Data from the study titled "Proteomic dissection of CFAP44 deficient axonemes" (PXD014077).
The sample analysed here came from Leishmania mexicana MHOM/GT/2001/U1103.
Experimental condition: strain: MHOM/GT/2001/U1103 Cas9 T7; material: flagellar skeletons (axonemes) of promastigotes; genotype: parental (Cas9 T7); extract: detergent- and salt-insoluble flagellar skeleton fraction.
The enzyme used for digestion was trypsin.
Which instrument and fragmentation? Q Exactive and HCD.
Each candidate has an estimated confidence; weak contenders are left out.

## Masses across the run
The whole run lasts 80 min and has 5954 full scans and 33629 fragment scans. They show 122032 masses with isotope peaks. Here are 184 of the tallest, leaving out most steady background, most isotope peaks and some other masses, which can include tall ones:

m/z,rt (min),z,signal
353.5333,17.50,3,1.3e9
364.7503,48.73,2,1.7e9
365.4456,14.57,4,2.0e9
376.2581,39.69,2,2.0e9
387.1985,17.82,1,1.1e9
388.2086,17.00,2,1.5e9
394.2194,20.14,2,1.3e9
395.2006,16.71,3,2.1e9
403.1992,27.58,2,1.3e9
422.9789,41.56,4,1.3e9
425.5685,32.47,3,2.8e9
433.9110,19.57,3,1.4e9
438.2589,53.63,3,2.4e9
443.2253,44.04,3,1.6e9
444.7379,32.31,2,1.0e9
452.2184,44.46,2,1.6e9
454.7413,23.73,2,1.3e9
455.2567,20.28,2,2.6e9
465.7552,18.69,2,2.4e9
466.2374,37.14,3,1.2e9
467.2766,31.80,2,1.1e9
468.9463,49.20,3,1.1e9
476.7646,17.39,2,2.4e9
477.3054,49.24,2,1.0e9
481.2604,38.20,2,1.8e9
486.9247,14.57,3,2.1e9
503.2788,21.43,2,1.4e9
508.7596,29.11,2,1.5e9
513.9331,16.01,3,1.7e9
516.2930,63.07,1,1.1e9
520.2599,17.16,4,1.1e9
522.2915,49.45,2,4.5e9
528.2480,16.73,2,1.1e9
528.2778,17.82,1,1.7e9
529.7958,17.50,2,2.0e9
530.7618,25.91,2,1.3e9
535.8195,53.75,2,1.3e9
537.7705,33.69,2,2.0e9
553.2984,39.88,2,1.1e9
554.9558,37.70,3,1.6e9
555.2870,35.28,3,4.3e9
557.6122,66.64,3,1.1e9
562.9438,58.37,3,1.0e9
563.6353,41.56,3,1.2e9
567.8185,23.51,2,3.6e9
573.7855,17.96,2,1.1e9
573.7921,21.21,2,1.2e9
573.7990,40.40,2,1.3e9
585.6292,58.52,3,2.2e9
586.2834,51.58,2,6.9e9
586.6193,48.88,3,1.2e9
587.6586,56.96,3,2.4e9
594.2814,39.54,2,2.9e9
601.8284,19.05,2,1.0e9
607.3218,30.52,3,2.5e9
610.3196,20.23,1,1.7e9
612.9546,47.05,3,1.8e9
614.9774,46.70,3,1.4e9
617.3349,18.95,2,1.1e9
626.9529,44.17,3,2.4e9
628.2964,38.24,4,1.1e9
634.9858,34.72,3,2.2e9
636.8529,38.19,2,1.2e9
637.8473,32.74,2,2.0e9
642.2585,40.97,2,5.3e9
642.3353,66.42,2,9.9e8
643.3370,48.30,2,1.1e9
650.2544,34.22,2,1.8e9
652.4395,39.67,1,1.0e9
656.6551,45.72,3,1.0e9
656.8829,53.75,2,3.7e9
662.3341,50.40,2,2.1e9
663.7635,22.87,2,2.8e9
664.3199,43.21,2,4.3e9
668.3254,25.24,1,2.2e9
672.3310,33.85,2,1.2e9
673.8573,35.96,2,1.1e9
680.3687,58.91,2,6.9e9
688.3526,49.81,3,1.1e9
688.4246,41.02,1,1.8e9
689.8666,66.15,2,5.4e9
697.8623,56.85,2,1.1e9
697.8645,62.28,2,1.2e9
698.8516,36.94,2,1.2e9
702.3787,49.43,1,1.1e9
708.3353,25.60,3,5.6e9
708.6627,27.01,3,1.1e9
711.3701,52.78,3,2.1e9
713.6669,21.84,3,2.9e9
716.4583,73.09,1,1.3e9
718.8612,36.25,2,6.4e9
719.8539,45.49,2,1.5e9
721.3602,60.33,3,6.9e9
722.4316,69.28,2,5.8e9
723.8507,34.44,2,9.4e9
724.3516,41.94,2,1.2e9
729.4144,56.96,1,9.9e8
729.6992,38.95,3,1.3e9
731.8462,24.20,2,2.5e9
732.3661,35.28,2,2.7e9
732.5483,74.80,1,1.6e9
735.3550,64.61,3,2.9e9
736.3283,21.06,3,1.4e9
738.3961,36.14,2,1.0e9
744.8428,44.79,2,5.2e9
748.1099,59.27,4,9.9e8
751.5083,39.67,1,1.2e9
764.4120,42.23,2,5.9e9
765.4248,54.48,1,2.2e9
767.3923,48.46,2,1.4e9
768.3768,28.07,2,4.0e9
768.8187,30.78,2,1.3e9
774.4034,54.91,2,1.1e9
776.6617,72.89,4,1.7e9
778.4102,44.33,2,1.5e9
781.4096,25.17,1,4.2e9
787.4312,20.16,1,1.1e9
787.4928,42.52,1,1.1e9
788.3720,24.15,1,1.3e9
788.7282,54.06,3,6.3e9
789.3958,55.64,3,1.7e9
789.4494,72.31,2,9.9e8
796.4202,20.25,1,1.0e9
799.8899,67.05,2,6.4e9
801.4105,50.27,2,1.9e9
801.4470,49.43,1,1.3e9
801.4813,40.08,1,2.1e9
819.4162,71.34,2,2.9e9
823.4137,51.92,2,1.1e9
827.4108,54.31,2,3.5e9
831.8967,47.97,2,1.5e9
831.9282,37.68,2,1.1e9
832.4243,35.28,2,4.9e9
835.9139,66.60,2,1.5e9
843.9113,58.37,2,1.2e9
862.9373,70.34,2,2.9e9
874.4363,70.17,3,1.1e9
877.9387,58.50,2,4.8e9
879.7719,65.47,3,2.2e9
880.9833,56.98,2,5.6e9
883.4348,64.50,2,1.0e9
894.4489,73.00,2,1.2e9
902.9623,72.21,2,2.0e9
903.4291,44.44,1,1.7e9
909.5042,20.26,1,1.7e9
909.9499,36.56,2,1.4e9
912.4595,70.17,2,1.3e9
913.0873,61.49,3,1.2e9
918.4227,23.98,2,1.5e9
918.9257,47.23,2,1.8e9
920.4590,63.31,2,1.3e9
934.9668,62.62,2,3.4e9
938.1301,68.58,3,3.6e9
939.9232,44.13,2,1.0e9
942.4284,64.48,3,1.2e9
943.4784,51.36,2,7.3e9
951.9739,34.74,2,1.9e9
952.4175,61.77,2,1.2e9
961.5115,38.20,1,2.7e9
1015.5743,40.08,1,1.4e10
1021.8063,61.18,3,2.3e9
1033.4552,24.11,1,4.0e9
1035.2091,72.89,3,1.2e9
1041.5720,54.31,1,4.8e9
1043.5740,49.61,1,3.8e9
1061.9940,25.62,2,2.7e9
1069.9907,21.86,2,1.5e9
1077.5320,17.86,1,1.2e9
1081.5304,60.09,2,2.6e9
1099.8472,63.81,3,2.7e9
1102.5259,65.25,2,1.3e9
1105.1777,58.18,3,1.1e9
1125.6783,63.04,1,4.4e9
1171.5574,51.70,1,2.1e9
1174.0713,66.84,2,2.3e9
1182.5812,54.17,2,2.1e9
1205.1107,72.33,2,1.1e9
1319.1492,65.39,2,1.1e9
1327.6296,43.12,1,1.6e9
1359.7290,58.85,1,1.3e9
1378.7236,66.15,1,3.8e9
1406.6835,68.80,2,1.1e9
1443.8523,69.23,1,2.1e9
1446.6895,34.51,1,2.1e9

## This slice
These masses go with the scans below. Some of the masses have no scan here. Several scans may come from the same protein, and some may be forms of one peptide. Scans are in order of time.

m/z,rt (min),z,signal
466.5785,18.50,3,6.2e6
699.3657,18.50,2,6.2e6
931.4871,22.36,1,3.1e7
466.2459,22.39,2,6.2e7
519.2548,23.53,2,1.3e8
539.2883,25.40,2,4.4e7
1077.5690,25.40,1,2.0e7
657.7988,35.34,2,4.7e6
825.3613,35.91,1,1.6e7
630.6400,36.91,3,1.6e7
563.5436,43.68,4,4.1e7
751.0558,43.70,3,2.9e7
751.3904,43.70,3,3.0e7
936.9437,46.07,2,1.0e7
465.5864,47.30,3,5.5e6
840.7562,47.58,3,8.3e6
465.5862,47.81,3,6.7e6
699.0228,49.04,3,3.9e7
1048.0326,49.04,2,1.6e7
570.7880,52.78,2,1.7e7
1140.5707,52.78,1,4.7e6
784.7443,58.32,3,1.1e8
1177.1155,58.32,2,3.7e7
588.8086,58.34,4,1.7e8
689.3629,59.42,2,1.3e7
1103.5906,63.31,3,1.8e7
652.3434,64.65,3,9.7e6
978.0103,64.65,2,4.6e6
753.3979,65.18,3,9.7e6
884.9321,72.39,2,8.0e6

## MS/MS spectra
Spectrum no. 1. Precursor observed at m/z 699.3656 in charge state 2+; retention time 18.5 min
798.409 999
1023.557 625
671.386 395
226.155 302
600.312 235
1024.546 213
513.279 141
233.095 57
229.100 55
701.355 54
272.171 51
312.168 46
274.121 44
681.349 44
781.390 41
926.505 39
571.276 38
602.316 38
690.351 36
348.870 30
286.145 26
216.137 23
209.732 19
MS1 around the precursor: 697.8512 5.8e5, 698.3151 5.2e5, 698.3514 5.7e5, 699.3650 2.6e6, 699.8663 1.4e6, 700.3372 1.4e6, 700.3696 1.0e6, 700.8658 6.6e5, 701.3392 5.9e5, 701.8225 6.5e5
Peptide: AAMTPKPTSPSPGR (prob. 0.99)
From: CDP-diacylglycerol--inositol 3-phosphatidyltransferase (LMXM_26_2480, E9AYM9)
Fragment annotation: b8 at 798.409, y10 at 1023.557, int. PK at 226.155, b6 at 600.312, y5 at 513.279, int. MT at 233.095, y7 at 701.355, y3-NH3 at 312.168, b3 at 274.121, b8-NH3 at 781.390, y9 at 926.505, prec-H2O 2+ at 690.351

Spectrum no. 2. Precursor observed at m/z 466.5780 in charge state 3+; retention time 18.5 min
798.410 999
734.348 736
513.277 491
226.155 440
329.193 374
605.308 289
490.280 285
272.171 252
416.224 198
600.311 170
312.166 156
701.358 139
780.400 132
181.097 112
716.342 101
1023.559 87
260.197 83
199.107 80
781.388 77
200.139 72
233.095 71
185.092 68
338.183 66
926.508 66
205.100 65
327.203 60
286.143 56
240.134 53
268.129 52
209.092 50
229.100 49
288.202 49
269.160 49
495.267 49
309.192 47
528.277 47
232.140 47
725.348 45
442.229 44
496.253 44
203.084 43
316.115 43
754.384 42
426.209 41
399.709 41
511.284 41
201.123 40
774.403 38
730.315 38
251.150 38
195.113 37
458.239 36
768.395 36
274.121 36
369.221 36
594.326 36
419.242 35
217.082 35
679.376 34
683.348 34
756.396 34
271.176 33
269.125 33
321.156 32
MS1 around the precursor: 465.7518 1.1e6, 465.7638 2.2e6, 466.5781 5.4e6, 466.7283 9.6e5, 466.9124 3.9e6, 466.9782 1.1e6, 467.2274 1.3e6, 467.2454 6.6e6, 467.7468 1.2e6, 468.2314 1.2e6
The same neutral mass as scan 1, in a different charge state and at about the same time. Recurring here: that scan's b3, b6, b8, y5, y7, y9 and y10.
Peptide: AAMTPKPTSPSPGR (prob. 0.99)
From: CDP-diacylglycerol--inositol 3-phosphatidyltransferase (LMXM_26_2480, E9AYM9)
Fragment annotation: b8 at 798.410, y5 at 513.277, int. PK at 226.155, y3 at 329.193, y4 at 416.224, b6 at 600.311, y3-NH3 at 312.166, y7 at 701.358, b8-H2O at 780.400, int. TP-H2O at 181.097, y10 at 1023.559, int. TP at 199.107, b8-NH3 at 781.388, int. MT at 233.095, int. SP at 185.092, y9 at 926.508, int. MT-CO at 205.100, int. TPK at 327.203, y5-H2O at 495.267, int. TPK-H2O at 309.192, y2 at 232.140, y5-NH3 at 496.253, int. AM at 203.084, b8 2+ at 399.709, int. PKPTS at 511.284, int. MTPK at 458.239, b3 at 274.121, y7-H2O at 683.348
Apparently also in the isolation window: AKEDAMLR (2+), giving b2 at 200.139, y2 at 288.202, y3 at 419.242, y4 at 490.280, y5 at 605.308, y6 at 734.348

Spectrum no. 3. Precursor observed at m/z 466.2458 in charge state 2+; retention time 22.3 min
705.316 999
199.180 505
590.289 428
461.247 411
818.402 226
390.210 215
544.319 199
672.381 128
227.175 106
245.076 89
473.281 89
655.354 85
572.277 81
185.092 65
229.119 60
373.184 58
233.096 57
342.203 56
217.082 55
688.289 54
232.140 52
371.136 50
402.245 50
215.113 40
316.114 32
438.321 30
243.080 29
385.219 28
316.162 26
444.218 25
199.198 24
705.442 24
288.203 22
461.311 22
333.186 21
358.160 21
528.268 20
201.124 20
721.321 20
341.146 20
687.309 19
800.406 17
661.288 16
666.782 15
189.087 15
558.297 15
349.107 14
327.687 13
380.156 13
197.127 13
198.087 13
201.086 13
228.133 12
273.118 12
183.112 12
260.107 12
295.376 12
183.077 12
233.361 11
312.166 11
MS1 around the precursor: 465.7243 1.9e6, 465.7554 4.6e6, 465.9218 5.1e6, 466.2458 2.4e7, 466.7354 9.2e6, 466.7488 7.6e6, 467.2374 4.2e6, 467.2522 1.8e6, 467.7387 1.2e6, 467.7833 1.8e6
Peptide: LLDEAGTGR (prob. 0.99)
From: EF-hand domain-containing protein (LMXM_34_4060, E9B6T5)
Fragment annotation: y7 at 705.316, a2 at 199.180, y6 at 590.289, y5 at 461.247, y8 at 818.402, y4 at 390.210, b2 at 227.175, int. DE at 245.076, y6-H2O at 572.277, int. LD at 229.119, y4-NH3 at 373.184, b3 at 342.203, int. DE-CO at 217.082, y7-NH3 at 688.289, y2 at 232.140, y2-NH3 at 215.113, int. DEA at 316.114, y3-NH3 at 316.162, y5-NH3 at 444.218, y3 at 333.186, int. LDE at 358.160, int. LD-CO at 201.124, y7-H2O at 687.309, int. EA at 201.086, int. EA-H2O at 183.077
Apparently also in the isolation window: EMQAANLR (2+), giving y2 at 288.203, y3 at 402.245, y4 at 473.281, y5 at 544.319, y6 at 672.381

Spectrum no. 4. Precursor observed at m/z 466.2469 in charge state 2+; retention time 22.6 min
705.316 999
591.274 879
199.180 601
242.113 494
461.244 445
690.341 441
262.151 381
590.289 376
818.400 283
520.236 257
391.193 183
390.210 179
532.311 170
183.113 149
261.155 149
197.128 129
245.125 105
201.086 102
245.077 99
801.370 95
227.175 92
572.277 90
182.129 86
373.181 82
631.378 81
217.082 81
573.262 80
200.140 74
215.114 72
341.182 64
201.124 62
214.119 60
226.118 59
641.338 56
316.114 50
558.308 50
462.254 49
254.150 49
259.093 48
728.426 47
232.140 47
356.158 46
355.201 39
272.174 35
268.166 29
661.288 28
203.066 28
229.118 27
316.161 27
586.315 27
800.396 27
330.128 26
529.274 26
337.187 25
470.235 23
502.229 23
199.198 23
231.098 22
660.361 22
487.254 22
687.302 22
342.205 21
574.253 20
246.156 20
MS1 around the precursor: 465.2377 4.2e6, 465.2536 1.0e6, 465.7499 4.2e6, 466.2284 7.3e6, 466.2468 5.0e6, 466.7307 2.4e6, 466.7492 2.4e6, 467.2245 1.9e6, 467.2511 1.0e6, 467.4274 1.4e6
The same precursor as scan 3 and at about the same time. Recurring here: that scan's b2, b3, y2, y4, y5, y6, y7 and y8.
Peptide: LLDEAGTGR (prob. 0.99)
From: EF-hand domain-containing protein (LMXM_34_4060, E9B6T5)
Fragment annotation: y7 at 705.316, a2 at 199.180, y5 at 461.244, y6 at 590.289, y8 at 818.400, y4 at 390.210, int. EA at 201.086, int. DE at 245.077, y8-NH3 at 801.370, b2 at 227.175, y6-H2O at 572.277, y4-NH3 at 373.181, int. DE-CO at 217.082, y6-NH3 at 573.262, y2-NH3 at 215.114, int. LD-CO at 201.124, int. DEA at 316.114, y2 at 232.140, int. LD at 229.118, y3-NH3 at 316.161, y8-H2O at 800.396, y7-H2O at 687.302, b3 at 342.205

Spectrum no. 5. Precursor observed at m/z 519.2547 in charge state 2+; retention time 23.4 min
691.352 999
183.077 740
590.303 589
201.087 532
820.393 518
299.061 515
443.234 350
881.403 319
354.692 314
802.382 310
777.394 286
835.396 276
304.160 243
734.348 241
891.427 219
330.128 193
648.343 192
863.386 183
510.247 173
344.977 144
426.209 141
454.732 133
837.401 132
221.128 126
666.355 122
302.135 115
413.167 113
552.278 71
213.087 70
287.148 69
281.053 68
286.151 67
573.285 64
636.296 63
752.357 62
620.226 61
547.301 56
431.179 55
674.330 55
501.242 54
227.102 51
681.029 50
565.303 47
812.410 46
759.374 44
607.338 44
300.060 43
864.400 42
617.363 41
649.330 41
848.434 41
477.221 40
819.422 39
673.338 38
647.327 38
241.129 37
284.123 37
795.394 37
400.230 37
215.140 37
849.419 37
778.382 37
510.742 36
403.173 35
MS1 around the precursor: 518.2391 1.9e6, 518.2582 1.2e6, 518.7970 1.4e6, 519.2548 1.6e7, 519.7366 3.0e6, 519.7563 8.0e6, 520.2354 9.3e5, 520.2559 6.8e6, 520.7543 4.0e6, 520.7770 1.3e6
Peptide: [+42.0106]-SAETFRER (prob. 0.99)
From: EF-hand domain-containing protein (LMXM_34_4060, E9B6T5)
Fragment annotation: y5-NH3 at 691.352, b2-H2O at 183.077, y4-NH3 at 590.303, b2 at 201.087, y6-NH3 at 820.393, y3-NH3 at 443.234, y5 2+ at 354.692, a7 at 835.396, y2 at 304.160, b6 at 734.348, y7-NH3 at 891.427, b3 at 330.128, b7 at 863.386, prec-H2O 2+ at 510.247, y7 2+ at 454.732, a3 at 302.135, b4-H2O at 413.167, y2-H2O at 286.151, b4 at 431.179, y4 at 607.338, prec-NH3 2+ at 510.742

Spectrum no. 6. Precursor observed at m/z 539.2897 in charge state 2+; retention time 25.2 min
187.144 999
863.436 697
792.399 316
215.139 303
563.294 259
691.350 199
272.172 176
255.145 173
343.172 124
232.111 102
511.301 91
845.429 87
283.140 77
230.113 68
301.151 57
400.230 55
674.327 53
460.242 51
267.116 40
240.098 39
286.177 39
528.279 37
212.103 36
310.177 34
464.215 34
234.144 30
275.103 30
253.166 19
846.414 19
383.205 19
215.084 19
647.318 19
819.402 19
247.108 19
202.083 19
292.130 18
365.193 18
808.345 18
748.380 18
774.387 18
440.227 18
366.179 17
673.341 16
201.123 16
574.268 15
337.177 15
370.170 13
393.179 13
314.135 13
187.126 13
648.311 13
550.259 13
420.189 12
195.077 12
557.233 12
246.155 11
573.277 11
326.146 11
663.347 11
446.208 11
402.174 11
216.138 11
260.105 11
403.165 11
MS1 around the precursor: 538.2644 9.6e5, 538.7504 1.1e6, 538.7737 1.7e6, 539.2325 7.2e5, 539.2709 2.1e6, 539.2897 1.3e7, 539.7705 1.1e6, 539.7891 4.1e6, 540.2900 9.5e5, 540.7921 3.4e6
Peptide: TLATQYQPR (prob. 0.99)
From: EF-hand domain-containing protein (LMXM_34_4060, E9B6T5)
Fragment annotation: a2 at 187.144, y7 at 863.436, y6 at 792.399, b2 at 215.139, y4 at 563.294, y5 at 691.350, y2 at 272.172, y2-NH3 at 255.145, y7-H2O at 845.429, int. ATQ-H2O at 283.140, int. TQ at 230.113, int. ATQ at 301.151, y3 at 400.230, y5-NH3 at 674.327, b3 at 286.177, int. TQ-H2O at 212.103, int. ATQY at 464.215, y7-NH3 at 846.414, y3-NH3 at 383.205, int. QY at 292.130, y6-H2O at 774.387, int. TQY at 393.179, int. QYQ at 420.189

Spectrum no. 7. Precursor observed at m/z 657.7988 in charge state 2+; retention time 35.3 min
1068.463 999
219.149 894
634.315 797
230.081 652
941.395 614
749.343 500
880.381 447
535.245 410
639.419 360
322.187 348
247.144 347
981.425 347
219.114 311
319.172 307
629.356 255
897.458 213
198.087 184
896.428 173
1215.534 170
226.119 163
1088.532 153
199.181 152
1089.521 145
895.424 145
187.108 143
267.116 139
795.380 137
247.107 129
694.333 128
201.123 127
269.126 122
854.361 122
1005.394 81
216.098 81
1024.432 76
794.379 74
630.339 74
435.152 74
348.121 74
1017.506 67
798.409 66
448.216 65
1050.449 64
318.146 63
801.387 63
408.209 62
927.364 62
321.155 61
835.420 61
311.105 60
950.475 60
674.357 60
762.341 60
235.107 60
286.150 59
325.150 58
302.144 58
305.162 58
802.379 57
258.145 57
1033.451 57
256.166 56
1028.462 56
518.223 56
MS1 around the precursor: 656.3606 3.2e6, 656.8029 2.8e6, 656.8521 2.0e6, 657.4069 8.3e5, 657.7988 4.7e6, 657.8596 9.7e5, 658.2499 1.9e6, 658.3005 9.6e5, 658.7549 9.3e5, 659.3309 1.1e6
Peptide: VFSTMDVSESGR (prob. 0.90)
From: EF-hand domain-containing protein (LMXM_34_4060, E9B6T5)
Fragment annotation: y10 at 1068.463, a2 at 219.149, y6 at 634.315, y7 at 749.343, y8 at 880.381, y5 at 535.245, b2 at 247.144, y9 at 981.425, y3 at 319.172, y11 at 1215.534, int. VS at 187.108, int. STMD at 435.152, int. TMD at 348.121, y4 at 448.216, y10-H2O at 1050.449, b7-H2O at 762.341, int. FS at 235.107, y3-NH3 at 302.144, y5-NH3 at 518.223

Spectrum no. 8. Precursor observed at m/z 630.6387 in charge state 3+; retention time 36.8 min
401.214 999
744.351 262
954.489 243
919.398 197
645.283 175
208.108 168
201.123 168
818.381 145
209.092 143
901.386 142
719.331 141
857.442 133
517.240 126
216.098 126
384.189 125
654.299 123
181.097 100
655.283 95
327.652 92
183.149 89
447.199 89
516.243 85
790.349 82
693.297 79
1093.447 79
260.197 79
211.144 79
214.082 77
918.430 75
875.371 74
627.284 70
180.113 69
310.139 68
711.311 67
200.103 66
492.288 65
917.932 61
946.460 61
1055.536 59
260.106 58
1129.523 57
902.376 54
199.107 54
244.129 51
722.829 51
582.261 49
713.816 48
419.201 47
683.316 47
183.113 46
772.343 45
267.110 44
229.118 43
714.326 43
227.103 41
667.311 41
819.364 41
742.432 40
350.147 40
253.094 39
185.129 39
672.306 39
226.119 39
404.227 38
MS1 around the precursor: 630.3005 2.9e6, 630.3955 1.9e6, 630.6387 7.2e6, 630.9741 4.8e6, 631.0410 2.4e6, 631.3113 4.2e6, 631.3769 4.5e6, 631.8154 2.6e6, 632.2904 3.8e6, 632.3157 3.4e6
Peptide: QPPPDHYTPLVEDPER (prob. 0.99)
From: EF-hand domain-containing protein (LMXM_34_4060, E9B6T5)
Fragment annotation: y3 at 401.214, y6 at 744.351, y8 at 954.489, b8-NH3 at 919.398, y5 at 645.283, b2-H2O at 208.108, int. VE-CO at 201.123, b2-NH3 at 209.092, y7 at 857.442, b9 2+ at 517.240, y3-NH3 at 384.189, b6-H2O at 654.299, int. TP-H2O at 181.097, b6-NH3 at 655.283, b6-H2O 2+ at 327.652, int. PL-CO at 183.149, int. PPDH at 447.199, y4 at 516.243, int. PL at 211.144, int. PPD at 310.139, int. PPDHYT at 711.311, y9 at 1055.536, b10-NH3 at 1129.523, int. TP at 199.107, int. VE at 229.118, int. PE at 227.103, int. PDH at 350.147, int. DH at 253.094, b6 at 672.306, b2 at 226.119

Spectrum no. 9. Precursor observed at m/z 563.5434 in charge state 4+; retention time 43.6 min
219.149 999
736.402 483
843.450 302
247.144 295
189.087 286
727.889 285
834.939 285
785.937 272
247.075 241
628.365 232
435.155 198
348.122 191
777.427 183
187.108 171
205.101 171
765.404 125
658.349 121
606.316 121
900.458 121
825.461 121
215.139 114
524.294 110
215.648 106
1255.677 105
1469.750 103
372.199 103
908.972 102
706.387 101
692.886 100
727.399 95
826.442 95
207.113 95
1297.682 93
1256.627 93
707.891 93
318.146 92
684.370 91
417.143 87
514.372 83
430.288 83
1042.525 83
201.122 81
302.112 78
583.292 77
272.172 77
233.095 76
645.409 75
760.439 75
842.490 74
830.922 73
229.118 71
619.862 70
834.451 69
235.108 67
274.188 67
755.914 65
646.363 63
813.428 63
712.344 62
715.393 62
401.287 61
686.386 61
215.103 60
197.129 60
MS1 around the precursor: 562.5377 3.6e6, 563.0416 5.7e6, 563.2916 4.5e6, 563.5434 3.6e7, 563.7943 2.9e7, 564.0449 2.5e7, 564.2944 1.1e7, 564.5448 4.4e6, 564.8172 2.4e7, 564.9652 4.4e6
Peptide: VFSTMDVSESGRLPVSEVRR (prob. 0.99)
From: EF-hand domain-containing protein (LMXM_34_4060, E9B6T5)
Fragment annotation: a2 at 219.149, y13 2+ at 736.402, y15 2+ at 843.450, b2 at 247.144, int. ST at 189.087, y13-NH3 2+ at 727.889, y15-NH3 2+ at 834.939, y14 2+ at 785.937, int. MD at 247.075, y11 2+ at 628.365, int. STMD at 435.155, int. TMD at 348.122, y14-NH3 2+ at 777.427, int. VS at 187.108, int. TM-CO at 205.101, y16 3+ at 606.316, y16-NH3 2+ at 900.458, y7-NH3 at 825.461, y14 3+ at 524.294, y3 2+ at 215.648, y16 2+ at 908.972, y12 2+ at 692.886, y13-H2O 2+ at 727.399, int. FS-CO at 207.113, y12-NH3 2+ at 684.370, y3 at 430.288, int. EV-CO at 201.122, int. TM at 233.095, y7 at 842.490, int. EV at 229.118, y15-H2O 2+ at 834.451, int. FS at 235.108, y5 at 646.363, int. DV at 215.103, int. PV at 197.129

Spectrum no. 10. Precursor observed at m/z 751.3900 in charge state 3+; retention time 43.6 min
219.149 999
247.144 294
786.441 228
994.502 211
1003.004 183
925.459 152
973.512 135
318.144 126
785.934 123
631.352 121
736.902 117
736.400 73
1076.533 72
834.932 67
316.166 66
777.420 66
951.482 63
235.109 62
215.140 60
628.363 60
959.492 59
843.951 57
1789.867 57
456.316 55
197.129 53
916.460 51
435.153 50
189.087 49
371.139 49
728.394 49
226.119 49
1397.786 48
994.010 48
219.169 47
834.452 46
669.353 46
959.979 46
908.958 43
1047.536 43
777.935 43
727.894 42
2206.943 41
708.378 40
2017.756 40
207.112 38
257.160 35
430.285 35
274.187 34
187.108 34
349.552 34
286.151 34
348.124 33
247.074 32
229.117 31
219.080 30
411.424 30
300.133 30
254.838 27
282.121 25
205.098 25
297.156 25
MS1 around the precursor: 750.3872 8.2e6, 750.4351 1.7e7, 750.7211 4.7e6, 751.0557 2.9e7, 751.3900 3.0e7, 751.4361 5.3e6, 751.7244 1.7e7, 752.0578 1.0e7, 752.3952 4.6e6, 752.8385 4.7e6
Peptide: VFSTMDVSESGRLPVSEVRR via the M+1 peak (prob. 0.90)
From: EF-hand domain-containing protein (LMXM_34_4060, E9B6T5)
Fragment annotation: a2 at 219.149, b2 at 247.144, y14 2+ iso1 at 786.441, y18-NH3 2+ at 994.502, y18 2+ at 1003.004, y14 2+ at 785.934, y13 2+ iso1 at 736.902, y13 2+ at 736.400, y19 2+ at 1076.533, y15-NH3 2+ at 834.932, b3-H2O at 316.166, y14-NH3 2+ at 777.420, int. FS at 235.109, y11 2+ at 628.363, y17 2+ at 959.492, int. PV at 197.129, int. STMD at 435.153, int. ST at 189.087, y6-NH3 at 728.394, y18-H2O 2+ at 994.010, y15-H2O 2+ at 834.452, y16 2+ at 908.958, y13-NH3 2+ at 727.894, int. FS-CO at 207.112, y3 at 430.285, int. VS at 187.108, int. MD at 247.074, int. EV at 229.117, int. MD-CO at 219.080

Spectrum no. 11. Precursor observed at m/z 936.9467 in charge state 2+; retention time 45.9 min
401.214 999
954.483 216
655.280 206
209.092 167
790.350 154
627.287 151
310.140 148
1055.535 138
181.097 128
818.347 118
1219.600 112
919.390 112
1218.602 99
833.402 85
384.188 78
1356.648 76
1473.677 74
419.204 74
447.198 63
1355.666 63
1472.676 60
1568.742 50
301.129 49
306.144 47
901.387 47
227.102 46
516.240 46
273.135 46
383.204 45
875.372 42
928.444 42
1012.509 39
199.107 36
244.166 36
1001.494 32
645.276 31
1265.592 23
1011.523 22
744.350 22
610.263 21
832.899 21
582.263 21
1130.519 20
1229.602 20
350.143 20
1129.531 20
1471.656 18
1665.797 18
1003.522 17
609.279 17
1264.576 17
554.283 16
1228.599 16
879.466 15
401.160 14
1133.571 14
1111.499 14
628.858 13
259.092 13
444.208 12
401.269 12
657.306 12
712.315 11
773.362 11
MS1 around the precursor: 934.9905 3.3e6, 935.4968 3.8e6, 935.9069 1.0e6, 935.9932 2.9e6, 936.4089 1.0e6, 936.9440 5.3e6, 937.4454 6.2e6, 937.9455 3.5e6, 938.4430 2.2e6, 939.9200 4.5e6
Compared with scan 8, this peptide measures about 17.02 Da lighter. Recurring here: that scan's y3, y4, y5, y6, y8 and y9. Moved by the same mass: that scan's b6 to 655.280.
Peptide: [-17.0265]-QPPPDHYTPLVEDPER (prob. 0.99)
From: EF-hand domain-containing protein (LMXM_34_4060, E9B6T5)
Fragment annotation: y3 at 401.214, y8 at 954.483, b6 at 655.280, b2 at 209.092, a7 at 790.350, a6 at 627.287, int. PPD at 310.140, y9 at 1055.535, a2 at 181.097, b7 at 818.347, y10 iso1 at 1219.600, b8 at 919.390, y10 at 1218.602, y3-NH3 at 384.188, b13 iso1 at 1473.677, int. PPDH at 447.198, y11 at 1355.666, b13 at 1472.676, int. HY at 301.129, b3 at 306.144, b8-H2O at 901.387, int. PE at 227.102, y4 at 516.240, int. HY-CO at 273.135, y3-H2O at 383.204, int. TP at 199.107, y5 at 645.276, y6 at 744.350, int. PPDHY at 610.263, y14 2+ at 832.899, b11 iso1 at 1229.602, int. PDH at 350.143, b10 at 1129.531, int. PLVED at 554.283, b11 at 1228.599

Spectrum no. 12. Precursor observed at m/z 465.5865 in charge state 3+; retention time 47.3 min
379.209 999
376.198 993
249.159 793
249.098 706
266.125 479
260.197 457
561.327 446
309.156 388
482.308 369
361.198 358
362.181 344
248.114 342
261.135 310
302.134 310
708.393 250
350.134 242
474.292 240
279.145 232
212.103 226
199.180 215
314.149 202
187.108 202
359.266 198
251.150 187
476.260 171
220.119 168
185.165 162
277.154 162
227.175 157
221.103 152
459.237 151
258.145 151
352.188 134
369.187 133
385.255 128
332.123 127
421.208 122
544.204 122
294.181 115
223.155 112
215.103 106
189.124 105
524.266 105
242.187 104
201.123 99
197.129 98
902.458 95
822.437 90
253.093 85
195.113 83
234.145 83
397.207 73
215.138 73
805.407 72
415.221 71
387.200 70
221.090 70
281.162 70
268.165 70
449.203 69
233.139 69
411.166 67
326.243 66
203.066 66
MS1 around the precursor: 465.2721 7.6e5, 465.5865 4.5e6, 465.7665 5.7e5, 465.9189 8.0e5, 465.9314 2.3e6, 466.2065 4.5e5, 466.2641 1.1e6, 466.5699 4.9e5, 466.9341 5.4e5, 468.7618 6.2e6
Peptide: QHLPPNFSDVLK (prob. 0.99)
From: EF-hand domain-containing protein (LMXM_34_4060, E9B6T5)
Fragment annotation: b3 at 379.209, b2-NH3 at 249.098, b2 at 266.125, y2 at 260.197, y5 at 561.327, int. PPN at 309.156, b3-H2O at 361.198, b3-NH3 at 362.181, b2-H2O at 248.114, int. SDV at 302.134, y6 at 708.393, int. FSD at 350.134, y4 at 474.292, y3 at 359.266, b4 at 476.260, b4-NH3 at 459.237, int. FSD-H2O at 332.123, y2-H2O at 242.187, y8-NH3 at 902.458, y7 at 822.437, y7-NH3 at 805.407, int. SDVL at 415.221, int. FSDV at 449.203

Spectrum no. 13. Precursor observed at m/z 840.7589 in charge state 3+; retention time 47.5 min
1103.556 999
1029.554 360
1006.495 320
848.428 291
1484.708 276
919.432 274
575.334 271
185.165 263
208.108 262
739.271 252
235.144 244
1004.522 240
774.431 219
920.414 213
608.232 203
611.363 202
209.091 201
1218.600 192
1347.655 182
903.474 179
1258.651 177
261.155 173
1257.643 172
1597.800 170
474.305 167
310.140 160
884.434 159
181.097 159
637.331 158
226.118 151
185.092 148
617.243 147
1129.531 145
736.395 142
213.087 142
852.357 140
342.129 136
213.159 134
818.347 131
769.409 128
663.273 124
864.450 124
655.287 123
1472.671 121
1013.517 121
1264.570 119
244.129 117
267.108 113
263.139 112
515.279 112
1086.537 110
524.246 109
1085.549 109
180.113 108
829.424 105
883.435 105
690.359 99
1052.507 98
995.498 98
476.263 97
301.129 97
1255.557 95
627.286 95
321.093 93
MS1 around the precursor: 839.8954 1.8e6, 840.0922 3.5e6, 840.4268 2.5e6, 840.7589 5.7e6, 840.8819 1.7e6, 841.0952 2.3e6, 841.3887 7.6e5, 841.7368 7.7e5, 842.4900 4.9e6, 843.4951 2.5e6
Peptide: QPPPDHYTPLVEDPERAMLANK via the M+2 peak (prob. 0.60); else other (prob. 0.40)
From: EF-hand domain-containing protein (LMXM_34_4060, E9B6T5), if the peptide is right
Fragment annotation: y9 at 1029.554, b2-H2O at 208.108, b2-NH3 at 209.091, y2 at 261.155, b2 at 226.118, b7-NH3 at 818.347, b6-NH3 at 655.287, b13-NH3 at 1472.671, y2-NH3 at 244.129, y9 2+ at 515.279

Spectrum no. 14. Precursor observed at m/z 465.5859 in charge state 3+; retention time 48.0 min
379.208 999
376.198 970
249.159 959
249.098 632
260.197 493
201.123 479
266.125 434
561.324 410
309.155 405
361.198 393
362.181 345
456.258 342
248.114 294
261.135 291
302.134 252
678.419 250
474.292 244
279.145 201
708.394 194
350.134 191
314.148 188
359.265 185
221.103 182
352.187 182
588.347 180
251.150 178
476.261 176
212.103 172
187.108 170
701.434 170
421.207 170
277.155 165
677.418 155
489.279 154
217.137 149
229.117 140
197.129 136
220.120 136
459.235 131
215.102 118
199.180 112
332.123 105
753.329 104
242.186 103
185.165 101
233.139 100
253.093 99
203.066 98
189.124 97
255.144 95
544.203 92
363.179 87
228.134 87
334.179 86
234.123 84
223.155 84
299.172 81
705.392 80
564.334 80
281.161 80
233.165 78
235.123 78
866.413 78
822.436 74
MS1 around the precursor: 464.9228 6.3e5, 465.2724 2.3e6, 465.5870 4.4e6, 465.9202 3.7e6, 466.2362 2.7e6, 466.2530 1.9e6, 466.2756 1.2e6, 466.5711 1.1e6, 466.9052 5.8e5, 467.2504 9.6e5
The same precursor as scan 12. The peaks in common include scan 12's b3, b4, y2, y3, y4, y5, y6 and y7.
Peptide: QHLPPNFSDVLK (prob. 0.99)
From: EF-hand domain-containing protein (LMXM_34_4060, E9B6T5)
Fragment annotation: b3 at 379.208, b2-NH3 at 249.098, y2 at 260.197, b2 at 266.125, y5 at 561.324, int. PPN at 309.155, b3-H2O at 361.198, b3-NH3 at 362.181, b2-H2O at 248.114, int. SDV at 302.134, y4 at 474.292, y6 at 708.394, int. FSD at 350.134, y3 at 359.265, b4 at 476.261, b4-NH3 at 459.235, int. FSD-H2O at 332.123, y2-H2O at 242.186, y7 at 822.436

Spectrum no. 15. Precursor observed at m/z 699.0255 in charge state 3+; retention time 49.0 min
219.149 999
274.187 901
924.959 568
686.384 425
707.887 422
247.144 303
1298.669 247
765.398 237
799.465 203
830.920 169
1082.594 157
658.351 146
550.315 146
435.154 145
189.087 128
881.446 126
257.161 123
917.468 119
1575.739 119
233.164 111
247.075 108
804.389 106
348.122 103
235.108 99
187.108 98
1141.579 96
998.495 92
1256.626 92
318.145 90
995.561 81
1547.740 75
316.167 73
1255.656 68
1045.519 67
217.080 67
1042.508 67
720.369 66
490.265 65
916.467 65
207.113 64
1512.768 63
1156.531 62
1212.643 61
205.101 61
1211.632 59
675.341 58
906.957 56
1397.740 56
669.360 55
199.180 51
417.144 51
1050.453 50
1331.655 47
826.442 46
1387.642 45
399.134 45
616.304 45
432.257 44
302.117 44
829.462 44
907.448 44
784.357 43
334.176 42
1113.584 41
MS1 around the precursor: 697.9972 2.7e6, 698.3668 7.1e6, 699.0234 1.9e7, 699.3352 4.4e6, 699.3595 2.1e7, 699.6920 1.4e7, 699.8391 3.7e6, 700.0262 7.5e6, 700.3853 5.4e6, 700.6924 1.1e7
Relative to scan 9, the neutral mass is about 156.09 Da lighter. Recurring here: that scan's b2. Moved by the same mass, divided by the ion's charge: that scan's y5 to 490.265 (y4 here), y7 to 686.384 (y6 here), y11 2+ to 550.315 (y10 2+ here), y13 2+ to 658.351 (y12 2+ here), y14 2+ to 707.887 (y13 2+ here).
Peptide: VFSTMDVSESGRLPVSEVR (prob. 0.99)
From: EF-hand domain-containing protein (LMXM_34_4060, E9B6T5)
Fragment annotation: a2 at 219.149, y2 at 274.187, y17 2+ at 924.959, y6 at 686.384, y13 2+ at 707.887, b2 at 247.144, y12-NH3 at 1298.669, y14 2+ at 765.398, y7 at 799.465, y15 2+ at 830.920, y10-NH3 at 1082.594, y12 2+ at 658.351, y10 2+ at 550.315, int. STMD at 435.154, int. ST at 189.087, y16 2+ at 881.446, y2-NH3 at 257.161, int. MD at 247.075, int. TMD at 348.122, int. FS at 235.108, int. VS at 187.108, y18 2+ at 998.495, y9-NH3 at 995.561, b3-H2O at 316.167, int. SE at 217.080, y4 at 490.265, int. FS-CO at 207.113, y14-NH3 at 1512.768, y11-NH3 iso1 at 1212.643, y11-NH3 at 1211.632, y13-NH3 at 1397.740, y6-NH3 at 669.360, b3 at 334.176

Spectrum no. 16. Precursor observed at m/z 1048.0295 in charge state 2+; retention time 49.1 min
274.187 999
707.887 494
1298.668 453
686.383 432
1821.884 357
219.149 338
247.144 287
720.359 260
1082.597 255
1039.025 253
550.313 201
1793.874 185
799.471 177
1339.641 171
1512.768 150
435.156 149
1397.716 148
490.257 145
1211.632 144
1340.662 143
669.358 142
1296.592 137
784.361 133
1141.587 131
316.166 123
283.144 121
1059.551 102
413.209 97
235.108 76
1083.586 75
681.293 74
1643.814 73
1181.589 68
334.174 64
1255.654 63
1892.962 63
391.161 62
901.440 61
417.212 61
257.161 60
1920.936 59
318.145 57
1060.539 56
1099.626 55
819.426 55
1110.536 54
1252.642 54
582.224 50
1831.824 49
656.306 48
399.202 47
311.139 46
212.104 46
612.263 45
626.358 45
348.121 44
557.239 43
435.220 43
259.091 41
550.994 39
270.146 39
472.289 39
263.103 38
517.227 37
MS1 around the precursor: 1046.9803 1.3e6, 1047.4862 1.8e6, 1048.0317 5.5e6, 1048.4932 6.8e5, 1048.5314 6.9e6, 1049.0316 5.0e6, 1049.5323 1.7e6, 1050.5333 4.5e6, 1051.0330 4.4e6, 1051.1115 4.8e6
Same neutral mass as scan 15, at another charge and at about the same time. The peaks in common include scan 15's b2, b3, y2, y4, y6, y7, y10 2+ and y13 2+.
Peptide: VFSTMDVSESGRLPVSEVR (prob. 0.99)
From: EF-hand domain-containing protein (LMXM_34_4060, E9B6T5)
Fragment annotation: y2 at 274.187, y13 2+ at 707.887, y12-NH3 at 1298.668, y6 at 686.383, b17 at 1821.884, a2 at 219.149, b2 at 247.144, y10-NH3 at 1082.597, prec-H2O 2+ at 1039.025, y10 2+ at 550.313, a17 at 1793.874, y7 at 799.471, y14-NH3 at 1512.768, int. STMD at 435.156, y13-NH3 at 1397.716, y4 at 490.257, y11-NH3 at 1211.632, y6-NH3 at 669.358, b12 at 1296.592, b3-H2O at 316.166, int. FS at 235.108, b6 at 681.293, y15-NH3 at 1643.814, b3 at 334.174, b4-H2O at 417.212, y2-NH3 at 257.161, b18 at 1920.936, y10 at 1099.626, int. TMD at 348.121, b4 at 435.220

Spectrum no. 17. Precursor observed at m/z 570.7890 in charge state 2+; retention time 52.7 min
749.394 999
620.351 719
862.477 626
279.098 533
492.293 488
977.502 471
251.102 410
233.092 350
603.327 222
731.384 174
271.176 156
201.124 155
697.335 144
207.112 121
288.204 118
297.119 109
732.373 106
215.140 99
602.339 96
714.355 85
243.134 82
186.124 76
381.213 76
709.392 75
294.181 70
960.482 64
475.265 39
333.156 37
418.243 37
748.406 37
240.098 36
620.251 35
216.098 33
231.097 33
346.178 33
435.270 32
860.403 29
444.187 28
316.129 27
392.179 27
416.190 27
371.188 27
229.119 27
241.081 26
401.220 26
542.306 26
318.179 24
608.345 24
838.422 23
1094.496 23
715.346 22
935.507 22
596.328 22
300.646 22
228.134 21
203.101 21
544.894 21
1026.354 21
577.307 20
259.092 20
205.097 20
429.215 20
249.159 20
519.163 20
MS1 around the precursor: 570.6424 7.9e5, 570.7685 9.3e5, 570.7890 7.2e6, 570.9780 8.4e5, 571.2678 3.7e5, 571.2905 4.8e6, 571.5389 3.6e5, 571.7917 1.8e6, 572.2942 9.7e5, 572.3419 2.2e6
Peptide: YDIEQGFLR (prob. 0.99)
From: EF-hand domain-containing protein (LMXM_34_4060, E9B6T5)
Fragment annotation: y6 at 749.394, y5 at 620.351, y7 at 862.477, b2 at 279.098, y4 at 492.293, y8 at 977.502, a2 at 251.102, y5-NH3 at 603.327, y6-H2O at 731.384, y2-NH3 at 271.176, int. DI-CO at 201.124, y2 at 288.204, y6-NH3 at 732.373, int. IE-CO at 215.140, int. IE at 243.134, y8-NH3 at 960.482, y4-NH3 at 475.265, int. QGF at 333.156, y3-NH3 at 418.243, y3 at 435.270, b3 at 392.179, int. DI at 229.119, int. GFL at 318.179, int. GF at 205.097

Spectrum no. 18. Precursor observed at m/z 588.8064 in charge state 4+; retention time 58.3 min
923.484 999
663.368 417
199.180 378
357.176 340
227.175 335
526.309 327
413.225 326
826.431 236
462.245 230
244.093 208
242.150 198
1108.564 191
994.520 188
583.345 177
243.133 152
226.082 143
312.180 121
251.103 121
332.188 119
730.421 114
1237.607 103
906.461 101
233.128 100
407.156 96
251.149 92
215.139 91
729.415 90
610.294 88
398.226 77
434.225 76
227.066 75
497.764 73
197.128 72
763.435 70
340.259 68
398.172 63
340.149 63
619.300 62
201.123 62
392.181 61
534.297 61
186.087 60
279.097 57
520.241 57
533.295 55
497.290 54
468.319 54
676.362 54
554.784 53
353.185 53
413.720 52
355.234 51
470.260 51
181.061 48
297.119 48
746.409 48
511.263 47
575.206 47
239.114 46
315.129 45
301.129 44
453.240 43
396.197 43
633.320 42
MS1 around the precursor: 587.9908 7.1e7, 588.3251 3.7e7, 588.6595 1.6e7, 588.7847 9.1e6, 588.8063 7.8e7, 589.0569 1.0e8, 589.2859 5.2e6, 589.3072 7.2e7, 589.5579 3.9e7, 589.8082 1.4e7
Peptide: LLLQDYQGALENAPYHLTHR (prob. 0.99)
From: EF-hand domain-containing protein (LMXM_34_4060, E9B6T5)
Fragment annotation: y7 at 923.484, y5 at 663.368, a2 at 199.180, int. LQD at 357.176, b2 at 227.175, y4 at 526.309, y3 at 413.225, y6 at 826.431, y7 2+ at 462.245, int. QD at 244.093, int. LQ at 242.150, y9 at 1108.564, y8 at 994.520, b5 at 583.345, int. LE at 243.133, y2 at 312.180, int. DY-CO at 251.103, y5 2+ at 332.188, y10 at 1237.607, y7-NH3 at 906.461, int. QDY at 407.156, int. LT at 215.139, y8 2+ at 497.764, int. LT-H2O at 197.128, b3 at 340.259, y10 2+ at 619.300, int. QG at 186.087, int. DY at 279.097, int. LQDY at 520.241, b4 at 468.319, y9 2+ at 554.784, y6 2+ at 413.720, int. LLQ at 355.234, int. LLQD at 470.260, int. ENA-H2O at 297.119, b6 at 746.409, int. PYHL at 511.263, int. TH at 239.114, int. ENA at 315.129, int. YH at 301.129, y7-H2O 2+ at 453.240, y3-NH3 at 396.197
Apparently also in the isolation window: IHFVLTSYAPVVSAEK (3+), giving b2 at 251.149, y4 at 434.225, b4 at 497.290, y5 at 533.295, y7 at 729.415

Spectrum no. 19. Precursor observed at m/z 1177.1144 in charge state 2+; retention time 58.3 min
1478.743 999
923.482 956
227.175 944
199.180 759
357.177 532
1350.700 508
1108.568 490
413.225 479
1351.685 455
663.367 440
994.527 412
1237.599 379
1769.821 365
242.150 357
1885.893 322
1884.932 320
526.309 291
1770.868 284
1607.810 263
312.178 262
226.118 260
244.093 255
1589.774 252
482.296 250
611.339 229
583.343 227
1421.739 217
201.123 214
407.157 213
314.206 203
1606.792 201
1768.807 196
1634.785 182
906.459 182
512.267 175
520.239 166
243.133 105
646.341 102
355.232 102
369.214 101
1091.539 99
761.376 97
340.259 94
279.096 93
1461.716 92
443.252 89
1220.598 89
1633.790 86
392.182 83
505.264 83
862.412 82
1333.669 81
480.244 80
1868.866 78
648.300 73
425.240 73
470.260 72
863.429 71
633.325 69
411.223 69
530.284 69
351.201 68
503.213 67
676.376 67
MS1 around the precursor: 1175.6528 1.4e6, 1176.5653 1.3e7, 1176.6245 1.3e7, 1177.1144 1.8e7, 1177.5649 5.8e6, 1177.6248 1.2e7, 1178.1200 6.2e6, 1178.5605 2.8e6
Peptide: LLLQDYQGALENAPYHLTHR via the M+1 peak (prob. 0.95)
From: EF-hand domain-containing protein (LMXM_34_4060, E9B6T5)
Fragment annotation: y13 at 1478.743, y7 at 923.482, b2 at 227.175, a2 at 199.180, int. LQD at 357.177, y11 at 1350.700, y9 at 1108.568, y3 at 413.225, y5 at 663.367, y8 at 994.527, y10 at 1237.599, int. LQ at 242.150, y4 at 526.309, y2 at 312.178, int. QD at 244.093, y14-NH3 at 1589.774, b5 at 583.343, y12 at 1421.739, int. QDY at 407.157, y14 at 1606.792, y7-NH3 at 906.459, int. LQDY at 520.239, int. LE at 243.133, y5-NH3 at 646.341, int. LLQ at 355.232, y9-NH3 at 1091.539, b3 at 340.259, int. DY at 279.096, y13-NH3 at 1461.716, y11-NH3 at 1333.669, int. LLQD at 470.260

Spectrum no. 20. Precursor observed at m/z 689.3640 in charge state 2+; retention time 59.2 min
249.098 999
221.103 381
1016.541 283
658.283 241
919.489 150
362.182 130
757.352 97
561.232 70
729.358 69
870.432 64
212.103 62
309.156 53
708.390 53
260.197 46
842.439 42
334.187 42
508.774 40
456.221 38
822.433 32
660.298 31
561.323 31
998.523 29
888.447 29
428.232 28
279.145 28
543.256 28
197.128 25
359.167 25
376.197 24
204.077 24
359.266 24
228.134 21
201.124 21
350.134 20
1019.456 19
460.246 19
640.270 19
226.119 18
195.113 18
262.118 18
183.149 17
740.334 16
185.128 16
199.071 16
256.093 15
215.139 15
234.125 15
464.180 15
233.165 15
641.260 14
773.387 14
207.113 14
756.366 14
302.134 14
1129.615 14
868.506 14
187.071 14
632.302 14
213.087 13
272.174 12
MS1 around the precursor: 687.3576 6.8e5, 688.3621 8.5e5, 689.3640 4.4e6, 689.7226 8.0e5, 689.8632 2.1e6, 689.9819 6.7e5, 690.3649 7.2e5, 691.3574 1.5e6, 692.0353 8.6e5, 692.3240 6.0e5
Relative to scan 14, this peptide measures about 17.02 Da lighter. Recurring here: that scan's y2, y3, y5, y6 and y7. Shifted by that mass: scan 14's b2 to 249.098, b3 to 362.182.
Peptide: [-17.0265]-QHLPPNFSDVLK (prob. 0.99)
From: EF-hand domain-containing protein (LMXM_34_4060, E9B6T5)
Fragment annotation: b2 at 249.098, a2 at 221.103, y9 at 1016.541, int. PPNFSD at 658.283, y8 at 919.489, b3 at 362.182, int. PNFSD at 561.232, int. PN at 212.103, int. PPN at 309.156, y6 at 708.390, y2 at 260.197, a3 at 334.187, y9 2+ at 508.774, int. PPNF at 456.221, y7 at 822.433, int. PNFSDV at 660.298, y5 at 561.323, y9-H2O at 998.523, int. PPNFS at 543.256, y3 at 359.266, int. FSD at 350.134, b9 at 1019.456, y8 2+ at 460.246, int. PP at 195.113, int. NF at 262.118, int. NF-CO at 234.125, int. NFSD at 464.180, int. SDV at 302.134, y10 at 1129.615

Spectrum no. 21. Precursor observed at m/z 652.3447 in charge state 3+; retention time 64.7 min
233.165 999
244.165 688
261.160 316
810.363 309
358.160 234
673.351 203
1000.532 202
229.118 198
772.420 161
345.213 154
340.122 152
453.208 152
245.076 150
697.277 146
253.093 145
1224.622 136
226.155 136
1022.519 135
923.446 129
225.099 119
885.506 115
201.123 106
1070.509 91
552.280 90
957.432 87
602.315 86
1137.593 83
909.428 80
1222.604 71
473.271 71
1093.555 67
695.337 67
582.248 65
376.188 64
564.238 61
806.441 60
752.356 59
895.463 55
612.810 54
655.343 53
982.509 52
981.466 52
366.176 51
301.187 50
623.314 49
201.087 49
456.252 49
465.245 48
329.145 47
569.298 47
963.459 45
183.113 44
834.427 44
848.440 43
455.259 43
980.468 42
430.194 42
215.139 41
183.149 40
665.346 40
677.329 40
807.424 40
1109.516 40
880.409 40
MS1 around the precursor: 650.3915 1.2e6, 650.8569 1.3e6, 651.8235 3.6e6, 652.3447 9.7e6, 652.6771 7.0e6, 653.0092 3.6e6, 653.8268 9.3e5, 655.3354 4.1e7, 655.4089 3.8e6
Peptide: LFLDEISHDIVAEQTPK (prob. 0.99)
From: Replication factor C, subunit 5 (LMXM_36_6710, E9AUA7)
Fragment annotation: a2 at 233.165, y2 at 244.165, b2 at 261.160, int. LDE at 358.160, y6 at 673.351, y9 at 1000.532, int. LD at 229.118, y7 at 772.420, y3 at 345.213, int. SHD at 340.122, int. ISHD at 453.208, int. DE at 245.076, int. HD at 253.093, y11 at 1224.622, y2-H2O at 226.155, int. SH at 225.099, y8 at 885.506, int. IS at 201.123, b9 at 1070.509, y5 at 602.315, y10 at 1137.593, y4 at 473.271, int. FLD at 376.188, y11 2+ at 612.810, y6-H2O at 655.343, int. HDI at 366.176, int. AE at 201.087, int. HDIV at 465.245, int. AEQ at 329.145, y10 2+ at 569.298, int. IS-H2O at 183.113, y4-H2O at 455.259, int. AEQT at 430.194

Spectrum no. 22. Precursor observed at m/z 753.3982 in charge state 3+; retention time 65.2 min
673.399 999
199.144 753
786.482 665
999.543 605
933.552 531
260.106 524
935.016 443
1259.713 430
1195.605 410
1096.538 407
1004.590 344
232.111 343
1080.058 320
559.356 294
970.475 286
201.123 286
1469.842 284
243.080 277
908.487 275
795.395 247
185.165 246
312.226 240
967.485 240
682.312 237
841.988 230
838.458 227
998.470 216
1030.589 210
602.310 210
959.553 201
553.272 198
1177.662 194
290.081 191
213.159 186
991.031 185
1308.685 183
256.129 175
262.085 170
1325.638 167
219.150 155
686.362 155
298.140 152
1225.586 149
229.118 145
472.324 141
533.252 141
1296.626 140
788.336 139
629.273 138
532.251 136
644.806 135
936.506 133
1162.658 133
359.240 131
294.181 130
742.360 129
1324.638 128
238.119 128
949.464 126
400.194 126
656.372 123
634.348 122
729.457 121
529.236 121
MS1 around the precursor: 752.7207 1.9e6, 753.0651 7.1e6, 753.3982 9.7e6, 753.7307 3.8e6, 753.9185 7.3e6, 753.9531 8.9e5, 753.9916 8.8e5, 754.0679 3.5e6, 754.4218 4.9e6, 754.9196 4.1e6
Peptide: VC[+57.0215]EGEGRPLPSAAFLNSLALR via the M+1 peak (prob. 0.99)
From: Replication factor C, subunit 5 (LMXM_36_6710, E9AUA7)
Fragment annotation: y6 at 673.399, y7 at 786.482, y19 2+ at 999.543, y8 at 933.552, b2 at 260.106, y18 2+ at 935.016, y12 at 1259.713, y9 at 1004.590, a2 at 232.111, y5 at 559.356, a9 at 970.475, int. SL at 201.123, y14 at 1469.842, y16 2+ at 841.988, b9 at 998.470, int. C[+57.0215]E at 290.081, y19-NH3 2+ at 991.031, int. PSA at 256.129, int. C[+57.0215]E-CO at 262.085, b13 iso1 at 1325.638, y4 at 472.324, b7 at 788.336, y11 at 1162.658, y3 at 359.240, b13 at 1324.638, int. PSA-H2O at 238.119, int. GEGR at 400.194, y6-NH3 at 656.372

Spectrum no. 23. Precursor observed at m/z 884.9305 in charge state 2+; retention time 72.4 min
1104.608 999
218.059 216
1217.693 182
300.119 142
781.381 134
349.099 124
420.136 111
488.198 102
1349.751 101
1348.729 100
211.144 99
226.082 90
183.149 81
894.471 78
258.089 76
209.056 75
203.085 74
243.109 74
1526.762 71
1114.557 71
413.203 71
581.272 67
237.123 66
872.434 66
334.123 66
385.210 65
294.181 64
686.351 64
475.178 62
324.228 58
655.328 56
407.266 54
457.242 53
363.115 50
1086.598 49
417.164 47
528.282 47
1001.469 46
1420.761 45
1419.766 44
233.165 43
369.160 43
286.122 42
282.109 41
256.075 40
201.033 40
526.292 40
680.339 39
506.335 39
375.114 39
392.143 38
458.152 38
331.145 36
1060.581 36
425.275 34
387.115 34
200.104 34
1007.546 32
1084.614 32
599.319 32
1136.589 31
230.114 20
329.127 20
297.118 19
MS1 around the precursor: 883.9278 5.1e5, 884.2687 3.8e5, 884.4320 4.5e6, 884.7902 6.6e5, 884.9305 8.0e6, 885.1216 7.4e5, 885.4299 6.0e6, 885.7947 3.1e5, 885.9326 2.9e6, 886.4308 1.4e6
Peptide: NQPSDILEWSAAYFK (prob. 0.90)
From: EF-hand domain-containing protein (LMXM_34_4060, E9B6T5)
Fragment annotation: b2-NH3 at 226.082, b2 at 243.109, y13 at 1526.762, y9 at 1114.557, y7 at 872.434, y2 at 294.181, y6 at 686.351, y3 at 457.242, y4 at 528.282, y8 at 1001.469, y5 at 599.319
Apparently also in the isolation window: GC[+57.0215]MAMLPLITVSTSMR (2+), giving b2 at 218.059, b3 at 349.099, b4 at 420.136, y5 at 581.272, y6 at 680.339, y8 at 894.471, y10 at 1104.608, y11 at 1217.693, y12 at 1348.729, y13 at 1419.766

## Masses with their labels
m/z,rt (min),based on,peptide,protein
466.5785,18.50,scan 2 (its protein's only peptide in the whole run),AAMTPKPTSPSPGR,CDP-diacylglycerol--inositol 3-phosphatidyltransferase (E9AYM9) (rests on one peptide)
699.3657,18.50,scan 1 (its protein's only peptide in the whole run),AAMTPKPTSPSPGR,CDP-diacylglycerol--inositol 3-phosphatidyltransferase (E9AYM9) (rests on one peptide)
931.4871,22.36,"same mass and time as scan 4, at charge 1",LLDEAGTGR,EF-hand domain-containing protein (E9B6T5)
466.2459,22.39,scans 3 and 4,LLDEAGTGR,EF-hand domain-containing protein (E9B6T5)
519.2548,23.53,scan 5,[+42.0106]-SAETFRER,EF-hand domain-containing protein (E9B6T5)
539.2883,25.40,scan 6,TLATQYQPR,EF-hand domain-containing protein (E9B6T5)
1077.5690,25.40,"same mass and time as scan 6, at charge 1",TLATQYQPR,EF-hand domain-containing protein (E9B6T5)
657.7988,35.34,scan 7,VFSTMDVSESGR,EF-hand domain-containing protein (E9B6T5)
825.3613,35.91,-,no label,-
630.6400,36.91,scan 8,QPPPDHYTPLVEDPER,EF-hand domain-containing protein (E9B6T5)
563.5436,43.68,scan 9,VFSTMDVSESGRLPVSEVRR,EF-hand domain-containing protein (E9B6T5)
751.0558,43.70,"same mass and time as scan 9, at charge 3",VFSTMDVSESGRLPVSEVRR,EF-hand domain-containing protein (E9B6T5)
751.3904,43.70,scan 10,VFSTMDVSESGRLPVSEVRR via the M+1 peak,EF-hand domain-containing protein (E9B6T5)
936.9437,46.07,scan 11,[-17.0265]-QPPPDHYTPLVEDPER,EF-hand domain-containing protein (E9B6T5)
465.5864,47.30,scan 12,QHLPPNFSDVLK,EF-hand domain-containing protein (E9B6T5)
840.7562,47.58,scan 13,QPPPDHYTPLVEDPERAMLANK via the M+2 peak (uncertain),"EF-hand domain-containing protein (E9B6T5), if the peptide is right"
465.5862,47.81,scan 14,QHLPPNFSDVLK,EF-hand domain-containing protein (E9B6T5)
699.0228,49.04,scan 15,VFSTMDVSESGRLPVSEVR,EF-hand domain-containing protein (E9B6T5)
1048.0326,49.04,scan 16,VFSTMDVSESGRLPVSEVR,EF-hand domain-containing protein (E9B6T5)
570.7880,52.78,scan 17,YDIEQGFLR,EF-hand domain-containing protein (E9B6T5)
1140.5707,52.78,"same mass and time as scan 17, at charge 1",YDIEQGFLR,EF-hand domain-containing protein (E9B6T5)
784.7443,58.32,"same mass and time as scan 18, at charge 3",LLLQDYQGALENAPYHLTHR,EF-hand domain-containing protein (E9B6T5)
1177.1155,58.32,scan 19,LLLQDYQGALENAPYHLTHR via the M+1 peak,EF-hand domain-containing protein (E9B6T5)
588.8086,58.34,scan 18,LLLQDYQGALENAPYHLTHR,EF-hand domain-containing protein (E9B6T5)
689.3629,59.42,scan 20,[-17.0265]-QHLPPNFSDVLK,EF-hand domain-containing protein (E9B6T5)
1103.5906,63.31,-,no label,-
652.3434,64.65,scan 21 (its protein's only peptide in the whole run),LFLDEISHDIVAEQTPK,"Replication factor C, subunit 5 (E9AUA7) (rests on one peptide)"
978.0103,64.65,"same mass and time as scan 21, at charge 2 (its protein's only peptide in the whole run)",LFLDEISHDIVAEQTPK,"Replication factor C, subunit 5 (E9AUA7) (rests on one peptide)"
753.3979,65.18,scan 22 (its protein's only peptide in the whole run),VC[+57.0215]EGEGRPLPSAAFLNSLALR via the M+1 peak,"Replication factor C, subunit 5 (E9AUA7) (rests on one peptide)"
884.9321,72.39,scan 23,NQPSDILEWSAAYFK,EF-hand domain-containing protein (E9B6T5)

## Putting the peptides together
- Scans 3, 4, 5, 6, 7, 8, 9, 10, 11, 12, 14, 15, 16, 17, 18, 19, 20 and 23: 11 peptides of EF-hand domain-containing protein (LMXM_34_4060, E9B6T5). These scans cover residues 2-30, 39-53, 66-81, 91-110, 188-196 and 200-228 of its 279 residues. Scan 13 may belong here too.
- Scans 21 and 22: 2 peptides of Replication factor C, subunit 5 (LMXM_36_6710, E9AUA7). These scans cover residues 202-222 and 258-274 of its 351 residues.